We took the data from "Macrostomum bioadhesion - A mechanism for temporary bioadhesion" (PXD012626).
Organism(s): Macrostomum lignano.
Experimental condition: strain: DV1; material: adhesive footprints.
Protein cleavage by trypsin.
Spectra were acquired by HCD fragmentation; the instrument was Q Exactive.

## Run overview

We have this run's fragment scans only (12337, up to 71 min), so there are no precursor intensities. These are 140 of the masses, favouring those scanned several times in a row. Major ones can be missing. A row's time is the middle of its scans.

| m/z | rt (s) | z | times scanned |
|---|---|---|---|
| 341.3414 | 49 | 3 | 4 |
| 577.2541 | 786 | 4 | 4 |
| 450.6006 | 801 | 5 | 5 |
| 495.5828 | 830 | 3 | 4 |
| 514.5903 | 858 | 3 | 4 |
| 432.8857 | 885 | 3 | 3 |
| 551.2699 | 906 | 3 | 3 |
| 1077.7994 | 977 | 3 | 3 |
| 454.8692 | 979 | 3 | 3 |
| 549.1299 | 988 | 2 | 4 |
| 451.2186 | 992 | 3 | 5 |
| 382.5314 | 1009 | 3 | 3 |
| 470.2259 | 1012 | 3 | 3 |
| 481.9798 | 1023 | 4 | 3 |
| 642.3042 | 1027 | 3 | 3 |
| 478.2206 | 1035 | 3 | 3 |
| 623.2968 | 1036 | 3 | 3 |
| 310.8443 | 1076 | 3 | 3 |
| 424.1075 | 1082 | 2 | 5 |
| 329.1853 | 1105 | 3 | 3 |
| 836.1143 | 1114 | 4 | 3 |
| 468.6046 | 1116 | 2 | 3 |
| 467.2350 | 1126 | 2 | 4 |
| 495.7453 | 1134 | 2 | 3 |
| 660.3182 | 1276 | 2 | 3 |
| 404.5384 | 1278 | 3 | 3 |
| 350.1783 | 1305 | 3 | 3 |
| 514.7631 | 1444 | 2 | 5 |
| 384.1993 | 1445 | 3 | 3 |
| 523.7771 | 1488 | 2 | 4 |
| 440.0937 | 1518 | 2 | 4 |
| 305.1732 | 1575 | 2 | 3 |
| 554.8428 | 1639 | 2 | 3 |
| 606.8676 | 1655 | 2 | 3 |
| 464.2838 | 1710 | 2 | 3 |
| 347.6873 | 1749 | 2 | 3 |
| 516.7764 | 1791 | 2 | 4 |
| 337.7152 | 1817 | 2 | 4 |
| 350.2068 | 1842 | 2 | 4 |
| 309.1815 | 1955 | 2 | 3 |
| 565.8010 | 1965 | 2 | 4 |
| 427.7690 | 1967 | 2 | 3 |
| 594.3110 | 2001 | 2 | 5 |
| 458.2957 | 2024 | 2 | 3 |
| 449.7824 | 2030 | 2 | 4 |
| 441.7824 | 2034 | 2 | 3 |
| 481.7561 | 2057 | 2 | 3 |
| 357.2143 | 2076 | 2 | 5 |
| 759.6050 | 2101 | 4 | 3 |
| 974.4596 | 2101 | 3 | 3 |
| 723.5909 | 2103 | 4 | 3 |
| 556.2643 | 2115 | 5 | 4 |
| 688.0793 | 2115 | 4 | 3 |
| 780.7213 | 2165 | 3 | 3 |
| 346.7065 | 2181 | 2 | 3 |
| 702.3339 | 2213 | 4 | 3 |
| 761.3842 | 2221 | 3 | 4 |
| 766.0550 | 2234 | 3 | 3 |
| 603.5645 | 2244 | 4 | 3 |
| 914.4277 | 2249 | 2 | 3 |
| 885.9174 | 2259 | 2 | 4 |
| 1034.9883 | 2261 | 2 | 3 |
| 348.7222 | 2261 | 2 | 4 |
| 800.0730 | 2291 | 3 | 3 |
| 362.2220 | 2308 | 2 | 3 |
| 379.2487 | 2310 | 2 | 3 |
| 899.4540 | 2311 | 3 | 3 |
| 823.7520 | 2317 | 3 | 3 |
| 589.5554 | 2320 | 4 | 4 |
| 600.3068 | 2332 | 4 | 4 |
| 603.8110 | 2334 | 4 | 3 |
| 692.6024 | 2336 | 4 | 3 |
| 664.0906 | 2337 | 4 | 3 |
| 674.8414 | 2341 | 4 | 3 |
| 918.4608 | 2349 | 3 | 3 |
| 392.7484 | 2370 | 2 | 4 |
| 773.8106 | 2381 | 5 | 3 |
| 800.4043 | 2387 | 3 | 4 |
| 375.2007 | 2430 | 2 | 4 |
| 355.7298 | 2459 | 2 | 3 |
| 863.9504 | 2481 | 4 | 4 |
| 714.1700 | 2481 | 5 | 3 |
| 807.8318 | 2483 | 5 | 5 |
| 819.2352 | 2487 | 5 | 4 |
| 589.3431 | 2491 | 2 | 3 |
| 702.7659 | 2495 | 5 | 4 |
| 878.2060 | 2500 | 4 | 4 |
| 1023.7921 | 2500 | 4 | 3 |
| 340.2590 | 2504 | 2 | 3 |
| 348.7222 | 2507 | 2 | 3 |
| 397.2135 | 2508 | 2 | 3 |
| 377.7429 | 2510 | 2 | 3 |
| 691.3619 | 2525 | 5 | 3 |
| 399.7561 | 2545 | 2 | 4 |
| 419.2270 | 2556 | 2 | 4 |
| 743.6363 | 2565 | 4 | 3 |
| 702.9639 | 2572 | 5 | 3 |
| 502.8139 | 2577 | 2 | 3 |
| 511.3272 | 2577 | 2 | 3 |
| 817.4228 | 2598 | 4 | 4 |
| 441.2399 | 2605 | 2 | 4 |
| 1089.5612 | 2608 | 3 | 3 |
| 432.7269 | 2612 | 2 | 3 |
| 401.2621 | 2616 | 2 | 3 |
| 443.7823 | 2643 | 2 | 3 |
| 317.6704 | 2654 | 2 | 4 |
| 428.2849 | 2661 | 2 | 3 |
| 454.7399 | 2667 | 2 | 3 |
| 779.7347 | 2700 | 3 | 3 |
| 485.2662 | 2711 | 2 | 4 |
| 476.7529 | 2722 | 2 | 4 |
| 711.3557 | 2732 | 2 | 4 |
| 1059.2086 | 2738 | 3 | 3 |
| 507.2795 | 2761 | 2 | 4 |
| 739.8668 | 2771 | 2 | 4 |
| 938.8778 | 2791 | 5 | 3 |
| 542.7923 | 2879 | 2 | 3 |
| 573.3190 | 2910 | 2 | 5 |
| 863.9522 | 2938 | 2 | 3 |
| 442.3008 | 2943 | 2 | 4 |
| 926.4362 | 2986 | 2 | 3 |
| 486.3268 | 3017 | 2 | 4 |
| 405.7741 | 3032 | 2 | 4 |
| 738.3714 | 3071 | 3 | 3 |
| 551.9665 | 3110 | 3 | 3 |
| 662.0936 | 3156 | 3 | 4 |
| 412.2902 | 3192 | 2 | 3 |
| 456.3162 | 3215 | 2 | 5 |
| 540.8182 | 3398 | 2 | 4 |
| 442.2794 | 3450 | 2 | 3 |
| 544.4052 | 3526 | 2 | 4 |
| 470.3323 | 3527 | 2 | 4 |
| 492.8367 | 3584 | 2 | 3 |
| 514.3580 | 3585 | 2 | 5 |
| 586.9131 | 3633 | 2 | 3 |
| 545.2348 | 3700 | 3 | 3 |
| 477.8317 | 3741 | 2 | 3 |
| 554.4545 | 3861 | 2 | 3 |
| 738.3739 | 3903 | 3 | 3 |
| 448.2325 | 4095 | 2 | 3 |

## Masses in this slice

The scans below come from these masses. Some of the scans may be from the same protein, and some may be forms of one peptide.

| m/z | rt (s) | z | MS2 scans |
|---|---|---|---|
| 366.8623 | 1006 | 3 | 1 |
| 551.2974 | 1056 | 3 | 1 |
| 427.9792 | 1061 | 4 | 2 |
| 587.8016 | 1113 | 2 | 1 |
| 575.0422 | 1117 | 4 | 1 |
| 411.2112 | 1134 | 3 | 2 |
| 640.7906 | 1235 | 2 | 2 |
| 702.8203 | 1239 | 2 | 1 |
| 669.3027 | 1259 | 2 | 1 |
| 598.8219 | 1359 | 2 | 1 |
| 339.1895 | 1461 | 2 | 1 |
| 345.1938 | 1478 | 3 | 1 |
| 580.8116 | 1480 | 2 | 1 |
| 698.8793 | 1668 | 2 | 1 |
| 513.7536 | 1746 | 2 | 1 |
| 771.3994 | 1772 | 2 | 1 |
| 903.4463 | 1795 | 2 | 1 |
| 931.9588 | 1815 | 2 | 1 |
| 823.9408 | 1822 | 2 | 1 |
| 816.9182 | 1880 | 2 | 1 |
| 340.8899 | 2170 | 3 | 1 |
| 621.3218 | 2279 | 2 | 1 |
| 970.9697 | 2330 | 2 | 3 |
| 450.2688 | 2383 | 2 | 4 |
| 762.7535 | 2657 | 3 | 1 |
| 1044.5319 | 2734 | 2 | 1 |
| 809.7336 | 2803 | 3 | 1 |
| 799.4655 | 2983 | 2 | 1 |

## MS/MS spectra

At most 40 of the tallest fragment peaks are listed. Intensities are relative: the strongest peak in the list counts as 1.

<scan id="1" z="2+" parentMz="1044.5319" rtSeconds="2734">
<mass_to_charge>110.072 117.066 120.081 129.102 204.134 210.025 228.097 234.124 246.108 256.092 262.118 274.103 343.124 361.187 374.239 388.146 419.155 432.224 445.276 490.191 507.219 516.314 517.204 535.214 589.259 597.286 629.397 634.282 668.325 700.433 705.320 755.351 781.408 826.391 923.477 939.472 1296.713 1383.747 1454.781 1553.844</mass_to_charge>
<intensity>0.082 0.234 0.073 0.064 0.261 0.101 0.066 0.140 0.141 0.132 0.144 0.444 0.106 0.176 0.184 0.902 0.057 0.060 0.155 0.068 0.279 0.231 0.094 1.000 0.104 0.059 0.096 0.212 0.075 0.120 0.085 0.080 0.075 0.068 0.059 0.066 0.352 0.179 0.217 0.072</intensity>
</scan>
Suggested sequence: unknown

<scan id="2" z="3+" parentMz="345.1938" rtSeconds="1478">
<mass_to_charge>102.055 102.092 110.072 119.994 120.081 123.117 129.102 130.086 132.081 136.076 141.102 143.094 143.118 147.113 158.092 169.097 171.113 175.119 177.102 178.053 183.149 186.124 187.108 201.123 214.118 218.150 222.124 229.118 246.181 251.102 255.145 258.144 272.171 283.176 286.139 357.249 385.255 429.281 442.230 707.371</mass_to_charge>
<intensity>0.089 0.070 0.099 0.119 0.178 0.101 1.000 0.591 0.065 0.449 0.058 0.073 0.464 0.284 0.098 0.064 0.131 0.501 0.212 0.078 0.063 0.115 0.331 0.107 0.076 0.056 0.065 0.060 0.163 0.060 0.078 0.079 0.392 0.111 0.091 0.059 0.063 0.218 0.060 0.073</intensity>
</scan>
Suggested sequence: VKEYELPR 90%
Identified fragments:
102.055: E immonium
136.076: Y immonium
158.092: y1-NH3+
175.119: y1+
255.145: y2-NH3+
272.171: y2+
385.255: y3+

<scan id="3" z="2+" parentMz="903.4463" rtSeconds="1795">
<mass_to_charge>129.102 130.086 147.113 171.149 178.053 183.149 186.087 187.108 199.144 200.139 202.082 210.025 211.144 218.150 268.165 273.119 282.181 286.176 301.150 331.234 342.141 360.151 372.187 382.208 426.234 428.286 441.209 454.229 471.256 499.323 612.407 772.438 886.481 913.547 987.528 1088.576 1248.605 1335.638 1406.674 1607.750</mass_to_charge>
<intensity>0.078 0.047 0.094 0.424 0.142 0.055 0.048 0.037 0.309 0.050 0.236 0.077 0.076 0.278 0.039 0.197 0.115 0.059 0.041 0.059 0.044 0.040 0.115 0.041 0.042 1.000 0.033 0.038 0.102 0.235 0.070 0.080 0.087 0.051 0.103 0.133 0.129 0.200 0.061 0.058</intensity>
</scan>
Suggested sequence: VVSNASC[Carbamidomethyl]TTNC[Carbamidomethyl]LAPLAK 99%
Identified fragments:
129.102: y1-H2O+
130.086: y1-NH3+
147.113: y1+
171.149: a2+
183.149: internal PL-CO
186.087: internal NA
187.108: internal VS
199.144: b2+
200.139: y2-H2O+
202.082: internal SN
211.144: internal PL
218.150: y2+
268.165: b3-H2O+
273.119: internal SNA
282.181: internal LAP
286.176: b3+
301.150: internal VSN
331.234: y3+
360.151: internal SNAS
372.187: internal VSNA
382.208: b4-H2O+
428.286: y4+
454.229: b5-NH3+
471.256: b5+
499.323: y5+
612.407: y6+
772.438: y7+
886.481: y8+
987.528: y9+
1088.576: y10+
1248.605: y11+
1335.638: y12+
1406.674: y13+
1607.750: y15+

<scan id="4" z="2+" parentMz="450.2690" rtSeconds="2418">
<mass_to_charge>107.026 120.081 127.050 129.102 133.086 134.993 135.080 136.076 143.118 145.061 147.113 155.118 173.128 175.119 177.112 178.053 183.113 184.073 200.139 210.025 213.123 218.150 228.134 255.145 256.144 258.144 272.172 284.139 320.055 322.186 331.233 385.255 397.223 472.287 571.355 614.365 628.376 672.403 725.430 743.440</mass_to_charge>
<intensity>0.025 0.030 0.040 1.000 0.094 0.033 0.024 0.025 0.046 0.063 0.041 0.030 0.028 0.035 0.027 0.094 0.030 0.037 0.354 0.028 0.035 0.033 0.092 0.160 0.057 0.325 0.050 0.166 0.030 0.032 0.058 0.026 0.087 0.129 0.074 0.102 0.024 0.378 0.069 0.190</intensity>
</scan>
Suggested sequence: unidentified

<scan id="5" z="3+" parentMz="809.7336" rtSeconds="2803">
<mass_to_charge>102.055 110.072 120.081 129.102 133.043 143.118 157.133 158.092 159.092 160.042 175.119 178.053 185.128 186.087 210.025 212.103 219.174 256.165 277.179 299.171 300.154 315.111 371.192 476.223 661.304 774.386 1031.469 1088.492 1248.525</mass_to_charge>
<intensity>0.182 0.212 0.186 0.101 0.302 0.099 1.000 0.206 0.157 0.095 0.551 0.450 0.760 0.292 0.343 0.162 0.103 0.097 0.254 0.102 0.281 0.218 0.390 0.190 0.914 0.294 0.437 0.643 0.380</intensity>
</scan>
Suggested sequence: ALADIGGIVLANAC[Carbamidomethyl]GPC[Carbamidomethyl]IGQWDR 90%
Identified fragments:
133.043: C(cam) immonium
157.133: a2+
158.092: y1-NH3+
159.092: W immonium
175.119: y1+
185.128: b2+
186.087: internal AN
256.165: b3+
299.171: internal LAN
300.154: internal LAD
315.111: internal C[Carbamidomethyl]GP
371.192: b4+
476.223: y3+
661.304: y5+
774.386: y6+
1031.469: y8+
1088.492: y9+
1248.525: y10+

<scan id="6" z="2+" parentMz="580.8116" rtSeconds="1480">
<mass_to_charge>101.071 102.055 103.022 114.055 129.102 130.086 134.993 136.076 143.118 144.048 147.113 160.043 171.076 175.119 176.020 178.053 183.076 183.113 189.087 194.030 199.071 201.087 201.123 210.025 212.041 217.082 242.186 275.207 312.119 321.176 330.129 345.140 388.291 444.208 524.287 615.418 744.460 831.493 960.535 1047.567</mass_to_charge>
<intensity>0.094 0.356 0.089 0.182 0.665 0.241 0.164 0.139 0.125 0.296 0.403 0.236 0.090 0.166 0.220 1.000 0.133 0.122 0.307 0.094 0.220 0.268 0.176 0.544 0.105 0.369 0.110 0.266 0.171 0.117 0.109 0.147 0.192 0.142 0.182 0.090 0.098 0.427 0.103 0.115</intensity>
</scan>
Suggested sequence: [Acetyl]-ASESEQVLKK 99%
Identified fragments:
101.071: Q immonium
102.055: E immonium
114.055: b1+
129.102: y1-H2O+
130.086: y1-NH3+
147.113: y1+
183.076: b2-H2O+
201.087: b2+
275.207: y2+
312.119: b3-H2O+
330.129: b3+
345.140: internal SEQ
388.291: y3+
444.208: internal SEQV
524.287: y9++
615.418: y5+
744.460: y6+
831.493: y7+
960.535: y8+
1047.567: y9+

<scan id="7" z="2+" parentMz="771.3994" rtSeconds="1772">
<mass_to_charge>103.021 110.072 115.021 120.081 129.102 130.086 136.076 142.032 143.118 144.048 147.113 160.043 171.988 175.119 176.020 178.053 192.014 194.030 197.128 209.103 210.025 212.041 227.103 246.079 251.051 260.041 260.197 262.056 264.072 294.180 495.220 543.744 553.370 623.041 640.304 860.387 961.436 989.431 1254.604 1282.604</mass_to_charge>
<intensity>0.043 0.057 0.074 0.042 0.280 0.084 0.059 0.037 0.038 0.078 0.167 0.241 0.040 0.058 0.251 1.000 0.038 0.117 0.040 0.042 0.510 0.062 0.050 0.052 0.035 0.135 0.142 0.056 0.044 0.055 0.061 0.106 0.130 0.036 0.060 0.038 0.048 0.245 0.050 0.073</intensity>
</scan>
Suggested sequence: [Carbamidomethyl]-VDRPDGYEPPVLK 35%; or VDRPD[Carbamidomethyl]GYEPPVLK 10%; or VD[Carbamidomethyl]RPDGYEPPVLK 10%
Identified fragments for the first candidate:
129.102: a1+
130.086: y1-NH3+
136.076: Y immonium
147.113: y1+
260.197: y2+
294.180: internal PPV
495.220: b8++
543.744: b9++
553.370: y5+
640.304: b5+
860.387: b7+
961.436: a8+
989.431: b8+
1254.604: a11+
1282.604: b11+

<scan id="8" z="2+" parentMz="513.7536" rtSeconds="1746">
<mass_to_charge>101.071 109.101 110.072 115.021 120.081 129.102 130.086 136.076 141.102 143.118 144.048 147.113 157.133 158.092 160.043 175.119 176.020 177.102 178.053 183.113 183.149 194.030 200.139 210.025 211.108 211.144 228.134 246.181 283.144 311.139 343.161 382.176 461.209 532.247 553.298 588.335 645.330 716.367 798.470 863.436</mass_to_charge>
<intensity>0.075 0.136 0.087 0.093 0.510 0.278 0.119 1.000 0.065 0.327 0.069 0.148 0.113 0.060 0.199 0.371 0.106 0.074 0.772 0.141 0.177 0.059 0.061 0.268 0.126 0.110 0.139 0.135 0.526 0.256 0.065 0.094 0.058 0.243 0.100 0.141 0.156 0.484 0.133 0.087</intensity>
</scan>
Suggested sequence: YFAIANGDR 99%
Identified fragments:
120.081: F immonium
136.076: Y immonium
158.092: y1-NH3+
175.119: y1+
283.144: a2+
311.139: b2+
382.176: b3+
461.209: y4+
532.247: y5+
645.330: y6+
716.367: y7+
863.436: y8+

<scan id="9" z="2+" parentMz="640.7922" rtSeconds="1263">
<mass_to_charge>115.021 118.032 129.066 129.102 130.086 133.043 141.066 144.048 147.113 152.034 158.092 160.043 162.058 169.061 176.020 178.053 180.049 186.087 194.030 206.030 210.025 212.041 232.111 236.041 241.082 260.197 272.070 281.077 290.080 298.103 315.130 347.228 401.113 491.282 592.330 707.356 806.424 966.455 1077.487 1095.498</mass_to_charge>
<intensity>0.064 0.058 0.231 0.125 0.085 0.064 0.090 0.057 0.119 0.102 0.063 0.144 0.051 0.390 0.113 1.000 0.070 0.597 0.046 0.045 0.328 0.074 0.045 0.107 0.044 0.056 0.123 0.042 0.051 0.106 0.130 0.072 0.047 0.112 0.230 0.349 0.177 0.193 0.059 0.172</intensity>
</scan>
Suggested sequence: GQEC[Carbamidomethyl]VDTGSSIK 99%
Identified fragments:
129.102: y1-H2O+
130.086: y1-NH3+
133.043: C(cam) immonium
147.113: y1+
158.092: a2+
169.061: b2-NH3+
186.087: b2+
260.197: y2+
272.070: internal EC[Carbamidomethyl]-H2O
290.080: internal EC[Carbamidomethyl]
298.103: b3-NH3+
315.130: b3+
347.228: y3+
491.282: y5+
592.330: y6+
707.356: y7+
806.424: y8+
966.455: y9+
1077.487: y10-H2O+
1095.498: y10+

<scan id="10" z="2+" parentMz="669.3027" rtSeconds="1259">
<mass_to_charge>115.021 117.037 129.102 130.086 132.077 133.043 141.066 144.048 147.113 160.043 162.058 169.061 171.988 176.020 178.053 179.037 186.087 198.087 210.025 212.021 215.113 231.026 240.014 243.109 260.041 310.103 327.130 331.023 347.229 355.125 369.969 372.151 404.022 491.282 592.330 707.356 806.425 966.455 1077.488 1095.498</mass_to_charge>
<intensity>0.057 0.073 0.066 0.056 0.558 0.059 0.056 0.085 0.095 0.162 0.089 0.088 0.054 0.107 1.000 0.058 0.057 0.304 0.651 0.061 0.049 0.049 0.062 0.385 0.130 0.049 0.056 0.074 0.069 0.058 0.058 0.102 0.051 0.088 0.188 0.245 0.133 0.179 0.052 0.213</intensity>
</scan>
Against scan 9, the neutral mass is about 57.02 Da heavier. The peaks in common include scan 9's y1+, y3+, y5+, y6+, y7+, y8+, y9+ and y10+. Shifted by that mass: scan 9's b2+ to 243.109, b3+ to 372.151.
Suggested sequence: [Carbamidomethyl]-GQEC[Carbamidomethyl]VDTGSSIK 60%
Identified fragments:
129.102: y1-H2O+
130.086: y1-NH3+
133.043: C(cam) immonium
147.113: y1+
215.113: a2+
243.109: b2+
347.229: y3+
355.125: b3-NH3+
372.151: b3+
491.282: y5+
592.330: y6+
707.356: y7+
806.425: y8+
966.455: y9+
1077.488: y10-H2O+
1095.498: y10+

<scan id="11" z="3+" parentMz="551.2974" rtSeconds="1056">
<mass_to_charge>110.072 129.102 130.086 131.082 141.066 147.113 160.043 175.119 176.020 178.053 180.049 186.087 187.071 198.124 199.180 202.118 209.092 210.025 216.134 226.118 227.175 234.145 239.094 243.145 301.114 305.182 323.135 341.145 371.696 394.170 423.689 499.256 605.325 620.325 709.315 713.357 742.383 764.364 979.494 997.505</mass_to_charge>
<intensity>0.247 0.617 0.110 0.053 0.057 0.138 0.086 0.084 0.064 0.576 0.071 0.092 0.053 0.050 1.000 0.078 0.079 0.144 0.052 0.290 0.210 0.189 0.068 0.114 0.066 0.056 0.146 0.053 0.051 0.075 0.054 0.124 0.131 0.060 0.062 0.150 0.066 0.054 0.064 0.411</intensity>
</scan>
Suggested sequence: LIADNKPSAHGATAASK 99%
Identified fragments:
110.072: H immonium
129.102: y1-H2O+
130.086: y1-NH3+
147.113: y1+
187.071: internal AD
199.180: a2+
216.134: y2-H2O+
227.175: b2+
234.145: y2+
243.145: internal NK
301.114: internal ADN
305.182: y3+
371.696: y8++
499.256: y11++
605.325: y7+
620.325: y13++
713.357: y15++
742.383: y8+
979.494: y11-H2O+
997.505: y11+

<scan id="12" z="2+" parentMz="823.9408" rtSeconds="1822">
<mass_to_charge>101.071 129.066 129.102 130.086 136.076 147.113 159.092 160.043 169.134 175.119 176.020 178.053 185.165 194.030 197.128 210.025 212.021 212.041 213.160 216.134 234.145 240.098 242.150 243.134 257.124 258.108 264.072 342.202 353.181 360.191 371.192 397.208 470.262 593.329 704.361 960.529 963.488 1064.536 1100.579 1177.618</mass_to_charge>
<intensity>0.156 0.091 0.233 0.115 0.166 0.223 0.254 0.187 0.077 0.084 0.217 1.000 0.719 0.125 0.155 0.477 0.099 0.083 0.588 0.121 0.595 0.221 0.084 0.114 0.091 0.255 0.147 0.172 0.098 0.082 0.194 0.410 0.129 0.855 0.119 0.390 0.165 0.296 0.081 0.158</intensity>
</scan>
Suggested sequence: VLEQLTNQQPVYSK 99%
Identified fragments:
101.071: Q immonium
129.102: y1-H2O+
130.086: y1-NH3+
136.076: Y immonium
147.113: y1+
169.134: internal PV-CO
185.165: a2+
197.128: internal PV
213.160: b2+
216.134: y2-H2O+
234.145: y2+
240.098: internal EQ-H2O
242.150: internal QL
243.134: internal LE
257.124: internal QQ
258.108: internal EQ
342.202: b3+
353.181: internal LEQ-H2O
360.191: internal PVY
371.192: internal LEQ
397.208: y3+
470.262: b4+
593.329: y5+
704.361: y6-NH3+
963.488: y8+
1064.536: y9+
1177.618: y10+

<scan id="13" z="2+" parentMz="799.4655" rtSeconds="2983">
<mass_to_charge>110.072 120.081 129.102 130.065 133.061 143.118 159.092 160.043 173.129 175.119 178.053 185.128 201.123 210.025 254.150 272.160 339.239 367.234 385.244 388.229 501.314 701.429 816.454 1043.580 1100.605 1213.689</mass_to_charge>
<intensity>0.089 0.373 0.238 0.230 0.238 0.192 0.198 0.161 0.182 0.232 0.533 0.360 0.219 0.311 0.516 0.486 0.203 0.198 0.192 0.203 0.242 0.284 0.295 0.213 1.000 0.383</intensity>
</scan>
Suggested sequence: LASLLGNLDSLIVNR 99%
Identified fragments:
173.129: internal SL-CO
175.119: y1+
185.128: b2+
201.123: internal SL
254.150: b3-H2O+
272.160: b3+
367.234: b4-H2O+
385.244: b4+
388.229: y3+
501.314: y4+
701.429: y6+
816.454: y7+
1043.580: y9+
1100.605: y10+
1213.689: y11+

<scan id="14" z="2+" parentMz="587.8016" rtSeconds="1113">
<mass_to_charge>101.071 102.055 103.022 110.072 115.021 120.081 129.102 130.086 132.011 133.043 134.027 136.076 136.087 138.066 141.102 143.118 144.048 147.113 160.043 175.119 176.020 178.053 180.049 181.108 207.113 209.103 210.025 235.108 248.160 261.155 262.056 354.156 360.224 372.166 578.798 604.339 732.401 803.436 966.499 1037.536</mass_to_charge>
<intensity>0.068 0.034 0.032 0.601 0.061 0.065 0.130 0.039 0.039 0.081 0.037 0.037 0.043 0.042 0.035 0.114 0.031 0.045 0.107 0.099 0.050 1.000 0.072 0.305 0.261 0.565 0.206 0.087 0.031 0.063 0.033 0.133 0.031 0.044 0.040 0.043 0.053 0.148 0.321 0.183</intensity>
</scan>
Suggested sequence: HAYAQSTQIR 99%
Identified fragments:
101.071: Q immonium
110.072: H immonium
136.076: Y immonium
175.119: y1+
181.108: a2+
207.113: internal AY-CO
209.103: b2+
235.108: internal AY
354.156: b3-H2O+
372.166: b3+
578.798: prec-H2O++
604.339: y5+
732.401: y6+
803.436: y7+
966.499: y8+
1037.536: y9+

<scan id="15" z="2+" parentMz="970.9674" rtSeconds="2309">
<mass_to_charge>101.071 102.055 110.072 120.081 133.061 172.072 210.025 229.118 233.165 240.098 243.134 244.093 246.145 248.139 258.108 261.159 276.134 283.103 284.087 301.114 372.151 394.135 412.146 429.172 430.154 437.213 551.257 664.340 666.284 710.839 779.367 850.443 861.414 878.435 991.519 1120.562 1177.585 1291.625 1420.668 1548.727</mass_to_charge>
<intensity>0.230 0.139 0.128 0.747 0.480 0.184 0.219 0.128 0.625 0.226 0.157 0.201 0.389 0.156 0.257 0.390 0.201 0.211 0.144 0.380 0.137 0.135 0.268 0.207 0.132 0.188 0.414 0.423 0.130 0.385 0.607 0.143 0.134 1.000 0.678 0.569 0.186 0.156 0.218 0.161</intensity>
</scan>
Suggested sequence: none found

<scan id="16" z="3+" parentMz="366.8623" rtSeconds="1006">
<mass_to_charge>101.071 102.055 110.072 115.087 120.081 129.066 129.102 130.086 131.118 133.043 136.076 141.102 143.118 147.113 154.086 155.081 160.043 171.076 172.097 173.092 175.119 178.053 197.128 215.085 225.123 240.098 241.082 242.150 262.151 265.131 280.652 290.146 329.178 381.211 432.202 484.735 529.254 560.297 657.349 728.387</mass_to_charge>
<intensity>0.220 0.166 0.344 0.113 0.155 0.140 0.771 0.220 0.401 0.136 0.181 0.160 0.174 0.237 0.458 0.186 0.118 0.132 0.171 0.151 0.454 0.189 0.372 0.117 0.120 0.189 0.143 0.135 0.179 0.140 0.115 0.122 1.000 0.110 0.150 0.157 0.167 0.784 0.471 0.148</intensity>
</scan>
Suggested sequence: LQEAPPC[Carbamidomethyl]RK 99%
Identified fragments:
101.071: Q immonium
102.055: E immonium
129.102: y1-H2O+
130.086: y1-NH3+
133.043: C(cam) immonium
147.113: y1+
225.123: b2-NH3+
242.150: b2+
280.652: y4++
329.178: y5++
484.735: y8-NH3++
560.297: y4+
657.349: y5+
728.387: y6+

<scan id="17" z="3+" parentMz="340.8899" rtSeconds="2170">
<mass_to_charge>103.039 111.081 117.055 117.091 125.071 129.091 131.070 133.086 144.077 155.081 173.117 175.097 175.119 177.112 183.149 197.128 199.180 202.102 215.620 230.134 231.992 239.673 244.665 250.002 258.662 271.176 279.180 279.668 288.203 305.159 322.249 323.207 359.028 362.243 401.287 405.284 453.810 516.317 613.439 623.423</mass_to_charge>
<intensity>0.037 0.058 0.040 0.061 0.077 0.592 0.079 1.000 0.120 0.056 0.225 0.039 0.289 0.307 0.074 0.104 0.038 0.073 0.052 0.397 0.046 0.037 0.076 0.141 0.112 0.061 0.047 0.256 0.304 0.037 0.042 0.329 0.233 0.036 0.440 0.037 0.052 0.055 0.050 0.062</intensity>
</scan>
Suggested sequence: VKFLLMLR isolated at M+1 55%; or LPPAQLLIR 10%
Identified fragments for the first candidate:
175.119: y1+
244.665: b4++
271.176: y2-NH3+
288.203: y2+
323.207: y5++

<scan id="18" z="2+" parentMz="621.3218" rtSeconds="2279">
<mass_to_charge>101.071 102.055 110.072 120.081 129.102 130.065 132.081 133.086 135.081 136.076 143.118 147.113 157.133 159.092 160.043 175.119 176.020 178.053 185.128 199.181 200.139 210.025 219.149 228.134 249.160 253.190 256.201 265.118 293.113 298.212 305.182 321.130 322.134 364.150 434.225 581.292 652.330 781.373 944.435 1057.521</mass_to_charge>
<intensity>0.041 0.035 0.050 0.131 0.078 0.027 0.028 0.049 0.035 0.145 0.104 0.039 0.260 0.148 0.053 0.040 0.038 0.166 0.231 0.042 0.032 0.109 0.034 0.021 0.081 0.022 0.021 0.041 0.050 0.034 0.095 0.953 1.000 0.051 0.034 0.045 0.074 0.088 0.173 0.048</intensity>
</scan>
Suggested sequence: ALIYEAFESAK 99%
Identified fragments:
102.055: E immonium
120.081: F immonium
129.102: y1-H2O+
136.076: Y immonium
147.113: y1+
157.133: a2+
185.128: b2+
200.139: y2-H2O+
298.212: b3+
305.182: y3+
364.150: internal YEA
434.225: y4+
581.292: y5+
652.330: y6+
781.373: y7+
944.435: y8+
1057.521: y9+

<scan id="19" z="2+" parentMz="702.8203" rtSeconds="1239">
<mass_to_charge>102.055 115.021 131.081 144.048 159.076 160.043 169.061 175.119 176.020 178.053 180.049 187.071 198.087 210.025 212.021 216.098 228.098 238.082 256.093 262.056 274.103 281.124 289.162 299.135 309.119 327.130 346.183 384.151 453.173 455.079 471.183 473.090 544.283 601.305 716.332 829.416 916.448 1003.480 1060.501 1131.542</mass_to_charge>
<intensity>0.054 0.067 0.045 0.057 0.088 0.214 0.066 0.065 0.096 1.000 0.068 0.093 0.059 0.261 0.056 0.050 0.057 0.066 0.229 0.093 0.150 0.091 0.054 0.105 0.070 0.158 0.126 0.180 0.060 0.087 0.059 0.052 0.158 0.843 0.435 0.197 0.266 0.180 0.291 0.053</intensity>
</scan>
Suggested sequence: EGSAGSSLDGPTGGGR 99%
Identified fragments:
102.055: a1+
159.076: a2+
169.061: b2-H2O+
175.119: y1+
187.071: b2+
198.087: internal GSA-H2O
216.098: internal GSA
256.093: b3-H2O+
274.103: b3+
289.162: y3+
327.130: b4-H2O+
346.183: y4+
384.151: b5-H2O+
471.183: b6-H2O+
544.283: y6+
601.305: y7+
716.332: y8+
829.416: y9+
916.448: y10+
1003.480: y11+
1060.501: y12+
1131.542: y13+

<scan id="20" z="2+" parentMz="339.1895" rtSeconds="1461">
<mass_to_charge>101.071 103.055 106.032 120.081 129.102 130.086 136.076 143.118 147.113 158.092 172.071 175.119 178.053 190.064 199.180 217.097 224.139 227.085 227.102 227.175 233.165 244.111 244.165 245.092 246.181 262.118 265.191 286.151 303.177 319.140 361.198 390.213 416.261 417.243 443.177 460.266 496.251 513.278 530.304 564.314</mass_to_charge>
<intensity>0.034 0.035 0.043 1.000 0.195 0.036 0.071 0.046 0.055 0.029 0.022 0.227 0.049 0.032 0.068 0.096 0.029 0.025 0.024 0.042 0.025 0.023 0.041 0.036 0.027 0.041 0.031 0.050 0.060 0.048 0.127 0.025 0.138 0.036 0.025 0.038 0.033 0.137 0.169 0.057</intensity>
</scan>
Suggested sequence: FGGGALR 90%
Identified fragments:
120.081: F immonium
158.092: y1-NH3+
172.071: internal GGG
175.119: y1+
244.111: b3-H2O+
262.118: b3+
319.140: b4+
416.261: y4+
513.278: y6-NH3+
530.304: y6+

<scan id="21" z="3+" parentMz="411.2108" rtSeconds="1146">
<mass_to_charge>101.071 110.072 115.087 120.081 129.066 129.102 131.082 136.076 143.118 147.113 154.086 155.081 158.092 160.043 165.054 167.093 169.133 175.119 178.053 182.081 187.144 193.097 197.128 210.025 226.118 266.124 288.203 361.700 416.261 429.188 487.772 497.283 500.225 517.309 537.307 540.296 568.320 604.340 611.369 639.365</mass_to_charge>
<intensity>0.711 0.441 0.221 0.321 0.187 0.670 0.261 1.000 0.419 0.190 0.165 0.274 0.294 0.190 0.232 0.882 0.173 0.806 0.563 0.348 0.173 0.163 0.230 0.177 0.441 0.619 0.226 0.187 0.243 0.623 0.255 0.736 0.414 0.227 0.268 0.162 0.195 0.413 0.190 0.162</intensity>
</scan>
Suggested sequence: H[Carbamidomethyl]AYAQSTQIR 40%; or [Carbamidomethyl]-HAYAQSTQIR 30%
Identified fragments for the first candidate:
101.071: Q immonium
110.072: H immonium
136.076: Y immonium
158.092: y1-NH3+
167.093: a1+
175.119: y1+
266.124: b2+
288.203: y2+
416.261: y3+
429.188: b3+
500.225: b4+
517.309: y4+
604.340: y5+

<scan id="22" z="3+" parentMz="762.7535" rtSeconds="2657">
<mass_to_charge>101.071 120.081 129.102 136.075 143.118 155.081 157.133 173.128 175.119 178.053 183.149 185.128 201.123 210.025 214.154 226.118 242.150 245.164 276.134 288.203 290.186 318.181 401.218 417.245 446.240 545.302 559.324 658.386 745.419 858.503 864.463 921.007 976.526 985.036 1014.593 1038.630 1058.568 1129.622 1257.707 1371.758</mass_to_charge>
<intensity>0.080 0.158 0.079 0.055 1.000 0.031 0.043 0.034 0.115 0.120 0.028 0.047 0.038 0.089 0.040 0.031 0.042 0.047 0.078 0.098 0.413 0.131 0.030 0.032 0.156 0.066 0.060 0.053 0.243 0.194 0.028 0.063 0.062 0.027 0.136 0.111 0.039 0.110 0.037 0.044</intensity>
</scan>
Suggested sequence: [Carbamidomethyl]-IFQLLDQNKDGVISLQELR 85%
Identified fragments:
101.071: Q immonium
120.081: F immonium
143.118: a1+
173.128: internal IS-CO
175.119: y1+
201.123: internal IS
214.154: internal QL-CO
242.150: internal QL
276.134: internal FQ
288.203: y2+
290.186: a2+
318.181: b2+
417.245: y3+
446.240: b3+
545.302: y4+
559.324: b4+
658.386: y5+
745.419: y6+
858.503: y7+
864.463: y15++
921.007: y16++
976.526: y17-NH3++
985.036: y17++
1014.593: y9+
1058.568: y18++
1129.622: y10+
1257.707: y11+
1371.758: y12+

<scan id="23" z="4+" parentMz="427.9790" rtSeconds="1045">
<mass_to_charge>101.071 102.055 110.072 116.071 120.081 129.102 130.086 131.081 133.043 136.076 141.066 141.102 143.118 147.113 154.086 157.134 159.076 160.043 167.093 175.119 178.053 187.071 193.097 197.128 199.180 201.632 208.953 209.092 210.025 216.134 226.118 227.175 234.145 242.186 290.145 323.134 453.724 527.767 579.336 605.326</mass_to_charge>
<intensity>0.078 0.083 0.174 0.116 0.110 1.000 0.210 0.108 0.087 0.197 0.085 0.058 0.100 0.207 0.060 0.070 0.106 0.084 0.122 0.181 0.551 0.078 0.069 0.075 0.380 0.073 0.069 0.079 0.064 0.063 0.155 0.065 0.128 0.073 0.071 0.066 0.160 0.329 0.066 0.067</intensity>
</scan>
Suggested sequence: LIADNKPSAH[Carbamidomethyl]GATAASK 35%
Identified fragments:
110.072: H immonium
129.102: y1-H2O+
130.086: y1-NH3+
147.113: y1+
199.180: a2+
216.134: y2-H2O+
227.175: b2+
234.145: y2+
527.767: y11++
605.326: y7+

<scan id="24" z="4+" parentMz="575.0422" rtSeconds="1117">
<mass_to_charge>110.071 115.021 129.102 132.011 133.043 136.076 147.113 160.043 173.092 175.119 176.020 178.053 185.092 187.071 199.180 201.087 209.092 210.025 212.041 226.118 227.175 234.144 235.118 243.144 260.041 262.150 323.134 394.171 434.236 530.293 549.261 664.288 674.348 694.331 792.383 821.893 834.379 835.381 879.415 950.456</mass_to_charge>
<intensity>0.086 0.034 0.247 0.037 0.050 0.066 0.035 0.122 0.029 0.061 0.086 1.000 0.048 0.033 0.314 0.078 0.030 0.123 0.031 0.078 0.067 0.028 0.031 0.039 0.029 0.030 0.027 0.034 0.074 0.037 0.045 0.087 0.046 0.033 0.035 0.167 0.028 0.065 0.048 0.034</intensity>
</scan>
Compared with scan 11, the neutral mass is about 645.27 Da heavier. Recurring here: that scan's b2+. Moved by the same mass, divided by the ion's charge: that scan's y1+ to 792.383 (y7+ here), y2+ to 879.415 (y8+ here), y3+ to 950.456 (y9+ here), y8++ to 694.331 (y14++ here), y11++ to 821.893 (y17++ here).
Suggested sequence: LIADNKPSAHGATAASKDDATSR 99%
Identified fragments:
110.071: H immonium
175.119: y1+
199.180: a2+
227.175: b2+
262.150: y2+
434.236: y4+
549.261: y5+
664.288: y6+
674.348: b14++
694.331: y14++
792.383: y7+
821.893: y17++
879.415: y8+
950.456: y9+

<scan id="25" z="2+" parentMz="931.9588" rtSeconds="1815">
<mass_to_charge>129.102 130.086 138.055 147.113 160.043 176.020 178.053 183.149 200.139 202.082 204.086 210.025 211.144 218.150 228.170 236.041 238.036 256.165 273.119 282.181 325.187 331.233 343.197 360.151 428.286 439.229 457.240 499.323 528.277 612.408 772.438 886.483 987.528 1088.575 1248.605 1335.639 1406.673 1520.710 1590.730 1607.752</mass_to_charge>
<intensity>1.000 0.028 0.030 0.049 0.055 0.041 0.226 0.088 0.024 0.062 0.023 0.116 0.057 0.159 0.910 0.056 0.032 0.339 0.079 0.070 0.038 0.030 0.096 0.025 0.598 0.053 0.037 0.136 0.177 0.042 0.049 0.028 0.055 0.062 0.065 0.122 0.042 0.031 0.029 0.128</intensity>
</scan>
Compared with scan 3, the neutral mass is about 57.03 Da heavier. Shared peaks include that scan's y7+, y8+, y9+, y10+, y11+, y12+, y13+ and y15+. Shifted by that mass: scan 3's b2+ to 256.165, b3+ to 343.197, b5+ to 528.277.
Suggested sequence: [Carbamidomethyl]-VVSNASC[Carbamidomethyl]TTNC[Carbamidomethyl]LAPLAK 65%
Identified fragments:
129.102: a1+
130.086: y1-NH3+
147.113: y1+
183.149: internal PL-CO
200.139: y2-H2O+
202.082: internal SN
211.144: internal PL
218.150: y2+
228.170: a2+
256.165: b2+
273.119: internal SNA
282.181: internal LAP
325.187: b3-H2O+
331.233: y3+
343.197: b3+
360.151: internal SNAS
428.286: y4+
439.229: b4-H2O+
457.240: b4+
499.323: y5+
528.277: b5+
612.408: y6+
772.438: y7+
886.483: y8+
987.528: y9+
1088.575: y10+
1248.605: y11+
1335.639: y12+
1406.673: y13+
1520.710: y14+
1590.730: y15-NH3+
1607.752: y15+

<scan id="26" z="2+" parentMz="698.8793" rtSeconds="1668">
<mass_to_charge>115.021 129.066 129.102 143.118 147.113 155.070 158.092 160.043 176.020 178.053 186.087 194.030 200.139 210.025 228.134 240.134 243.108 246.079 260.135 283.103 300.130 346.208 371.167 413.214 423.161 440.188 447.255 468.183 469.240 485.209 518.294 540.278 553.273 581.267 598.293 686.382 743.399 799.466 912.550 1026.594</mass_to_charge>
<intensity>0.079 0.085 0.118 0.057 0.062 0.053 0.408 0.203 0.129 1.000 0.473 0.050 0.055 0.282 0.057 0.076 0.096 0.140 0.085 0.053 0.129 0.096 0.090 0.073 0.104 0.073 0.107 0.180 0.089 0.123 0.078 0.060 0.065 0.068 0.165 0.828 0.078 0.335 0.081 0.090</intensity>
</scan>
Suggested sequence: [Carbamidomethyl]-GAGQNIIPAATGAAK 65%
Identified fragments:
129.066: internal AG
129.102: y1-H2O+
147.113: y1+
158.092: a2+
186.087: b2+
200.139: y2-H2O+
228.134: internal NI
240.134: internal PAA
243.108: b3+
300.130: internal GQN
346.208: y4+
371.167: b4+
413.214: internal GQNI
447.255: y5+
468.183: b5-NH3+
469.240: internal PAATGA
485.209: b5+
518.294: y6+
581.267: b6-NH3+
598.293: b6+
686.382: y8+
799.466: y9+
912.550: y10+
1026.594: y11+

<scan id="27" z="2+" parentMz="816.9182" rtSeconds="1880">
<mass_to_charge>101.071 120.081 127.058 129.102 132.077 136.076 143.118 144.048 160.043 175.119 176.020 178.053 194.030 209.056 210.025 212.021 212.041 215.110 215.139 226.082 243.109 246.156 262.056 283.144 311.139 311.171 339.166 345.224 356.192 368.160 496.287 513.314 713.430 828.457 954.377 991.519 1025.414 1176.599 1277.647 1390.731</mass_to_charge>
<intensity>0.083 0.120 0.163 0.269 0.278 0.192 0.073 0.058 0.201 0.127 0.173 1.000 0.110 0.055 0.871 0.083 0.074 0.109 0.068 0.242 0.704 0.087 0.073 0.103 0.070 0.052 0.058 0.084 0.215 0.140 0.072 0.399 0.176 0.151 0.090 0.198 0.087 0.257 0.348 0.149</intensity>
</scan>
Suggested sequence: NQLTGQYDTVPAVAR 99%
Identified fragments:
101.071: Q immonium
136.076: Y immonium
175.119: y1+
215.139: internal LT
226.082: b2-NH3+
243.109: b2+
246.156: y2+
339.166: b3-NH3+
345.224: y3+
356.192: b3+
496.287: y5-NH3+
513.314: y5+
713.430: y7+
828.457: y8+
991.519: y9+
1176.599: y11+
1277.647: y12+
1390.731: y13+

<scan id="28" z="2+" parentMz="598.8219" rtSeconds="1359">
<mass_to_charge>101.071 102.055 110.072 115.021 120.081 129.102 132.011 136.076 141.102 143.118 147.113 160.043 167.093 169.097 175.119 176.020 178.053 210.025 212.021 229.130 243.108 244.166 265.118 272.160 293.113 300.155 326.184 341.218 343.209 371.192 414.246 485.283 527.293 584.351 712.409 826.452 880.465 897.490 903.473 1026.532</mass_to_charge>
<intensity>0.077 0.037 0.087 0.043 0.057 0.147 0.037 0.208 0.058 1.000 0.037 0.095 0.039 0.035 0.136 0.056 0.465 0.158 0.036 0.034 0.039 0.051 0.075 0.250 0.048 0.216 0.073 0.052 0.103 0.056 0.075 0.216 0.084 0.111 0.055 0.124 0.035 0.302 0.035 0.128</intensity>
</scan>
Suggested sequence: no peptide assigned

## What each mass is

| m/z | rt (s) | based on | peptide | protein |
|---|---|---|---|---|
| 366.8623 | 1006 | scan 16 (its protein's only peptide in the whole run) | LQEAPPC[Carbamidomethyl]RK | Uncharacterized protein (A0A267DQG2) (rests on one peptide) |
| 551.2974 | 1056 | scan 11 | LIADNKPSAHGATAASK | Tubulin polymerization-promoting protein family member 3 (A0A1I8GFU7) |
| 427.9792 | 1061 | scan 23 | LIADNKPSAH[Carbamidomethyl]GATAASK (only a guess) | Tubulin polymerization-promoting protein family member 3 (A0A1I8GFU7), if the peptide is right |
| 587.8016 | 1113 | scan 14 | HAYAQSTQIR | 40S ribosomal protein S3a (A0A267GAM0) |
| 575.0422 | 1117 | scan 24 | LIADNKPSAHGATAASKDDATSR | Tubulin polymerization-promoting protein family member 3 (A0A1I8GFU7) |
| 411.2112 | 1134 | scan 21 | H[Carbamidomethyl]AYAQSTQIR (only a guess) | 40S ribosomal protein S3a (A0A267GAM0), if the peptide is right |
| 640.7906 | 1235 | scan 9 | GQEC[Carbamidomethyl]VDTGSSIK | ATP synthase subunit beta (A0A1I8ILV0) |
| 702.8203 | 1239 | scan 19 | EGSAGSSLDGPTGGGR | Uncharacterized protein (A0A267H0E9) |
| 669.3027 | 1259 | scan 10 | [Carbamidomethyl]-GQEC[Carbamidomethyl]VDTGSSIK (uncertain) | ATP synthase subunit beta (A0A1I8ILV0), if the peptide is right |
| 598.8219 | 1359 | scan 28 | unassigned | - |
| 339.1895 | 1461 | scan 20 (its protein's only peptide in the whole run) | FGGGALR | PDZ domain-containing protein (A0A1I8FAP0) (rests on one peptide) |
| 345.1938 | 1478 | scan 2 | VKEYELPR | 60S ribosomal protein L11 (A0A1I8HJC5) |
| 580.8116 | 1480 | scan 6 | [Acetyl]-ASESEQVLKK | EF-hand domain-containing protein (A0A267H1V9) |
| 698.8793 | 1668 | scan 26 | [Carbamidomethyl]-GAGQNIIPAATGAAK (uncertain) | Uncharacterized protein (A0A267F303), if the peptide is right |
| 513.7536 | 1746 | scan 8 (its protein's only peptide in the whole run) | YFAIANGDR | WSC domain-containing protein (A0A267E4T1) (rests on one peptide) |
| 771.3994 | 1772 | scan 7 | [Carbamidomethyl]-VDRPDGYEPPVLK (only a guess) | 40S ribosomal protein S3a (A0A267GAM0), if the peptide is right |
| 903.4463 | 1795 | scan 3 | VVSNASC[Carbamidomethyl]TTNC[Carbamidomethyl]LAPLAK | Uncharacterized protein (A0A267F303) |
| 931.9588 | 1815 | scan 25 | [Carbamidomethyl]-VVSNASC[Carbamidomethyl]TTNC[Carbamidomethyl]LAPLAK (uncertain) | Uncharacterized protein (A0A267F303), if the peptide is right |
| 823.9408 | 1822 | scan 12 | VLEQLTNQQPVYSK | 60S ribosomal protein L11 (A0A1I8HJC5) |
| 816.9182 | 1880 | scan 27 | NQLTGQYDTVPAVAR | Aconitate hydratase, mitochondrial (A0A1I8GD75) |
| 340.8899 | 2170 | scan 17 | VKFLLMLR isolated at M+1 (uncertain) | Uncharacterized protein (A0A267H0E9), if the peptide is right |
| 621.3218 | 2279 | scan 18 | ALIYEAFESAK | Regulator of microtubule dynamics protein 1 (A0A267EID1) |
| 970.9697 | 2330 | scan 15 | unassigned | - |
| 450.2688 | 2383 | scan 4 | unassigned | - |
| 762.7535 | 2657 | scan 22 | [Carbamidomethyl]-IFQLLDQNKDGVISLQELR | EF-hand domain-containing protein (A0A267H1V9) |
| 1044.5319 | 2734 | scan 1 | unassigned | - |
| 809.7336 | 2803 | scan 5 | ALADIGGIVLANAC[Carbamidomethyl]GPC[Carbamidomethyl]IGQWDR | Aconitate hydratase, mitochondrial (A0A1I8GD75) |
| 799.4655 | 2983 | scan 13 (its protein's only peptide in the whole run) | LASLLGNLDSLIVNR | Beta-galactosidase (A0A1I8HPV3) (rests on one peptide) |

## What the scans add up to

- Scans 2 and 12: 2 peptides of 60S ribosomal protein L11 (A0A1I8HJC5). These scans cover residues 40-53 and 90-97 of its 351 residues.
- Scans 5 and 27: 2 peptides of Aconitate hydratase, mitochondrial (A0A1I8GD75). These scans cover residues 453-475 and 652-666 of its 800 residues.
- Scans 6 and 22: 2 peptides of EF-hand domain-containing protein (BOX15_Mlig030782g1, A0A267H1V9). These scans cover residues 2-11 and 87-105 of its 153 residues.
- Scans 11 and 24: 2 peptides of Tubulin polymerization-promoting protein family member 3 (A0A1I8GFU7). These scans cover residues 505-527 of its 580 residues. Scan 23 may belong here too.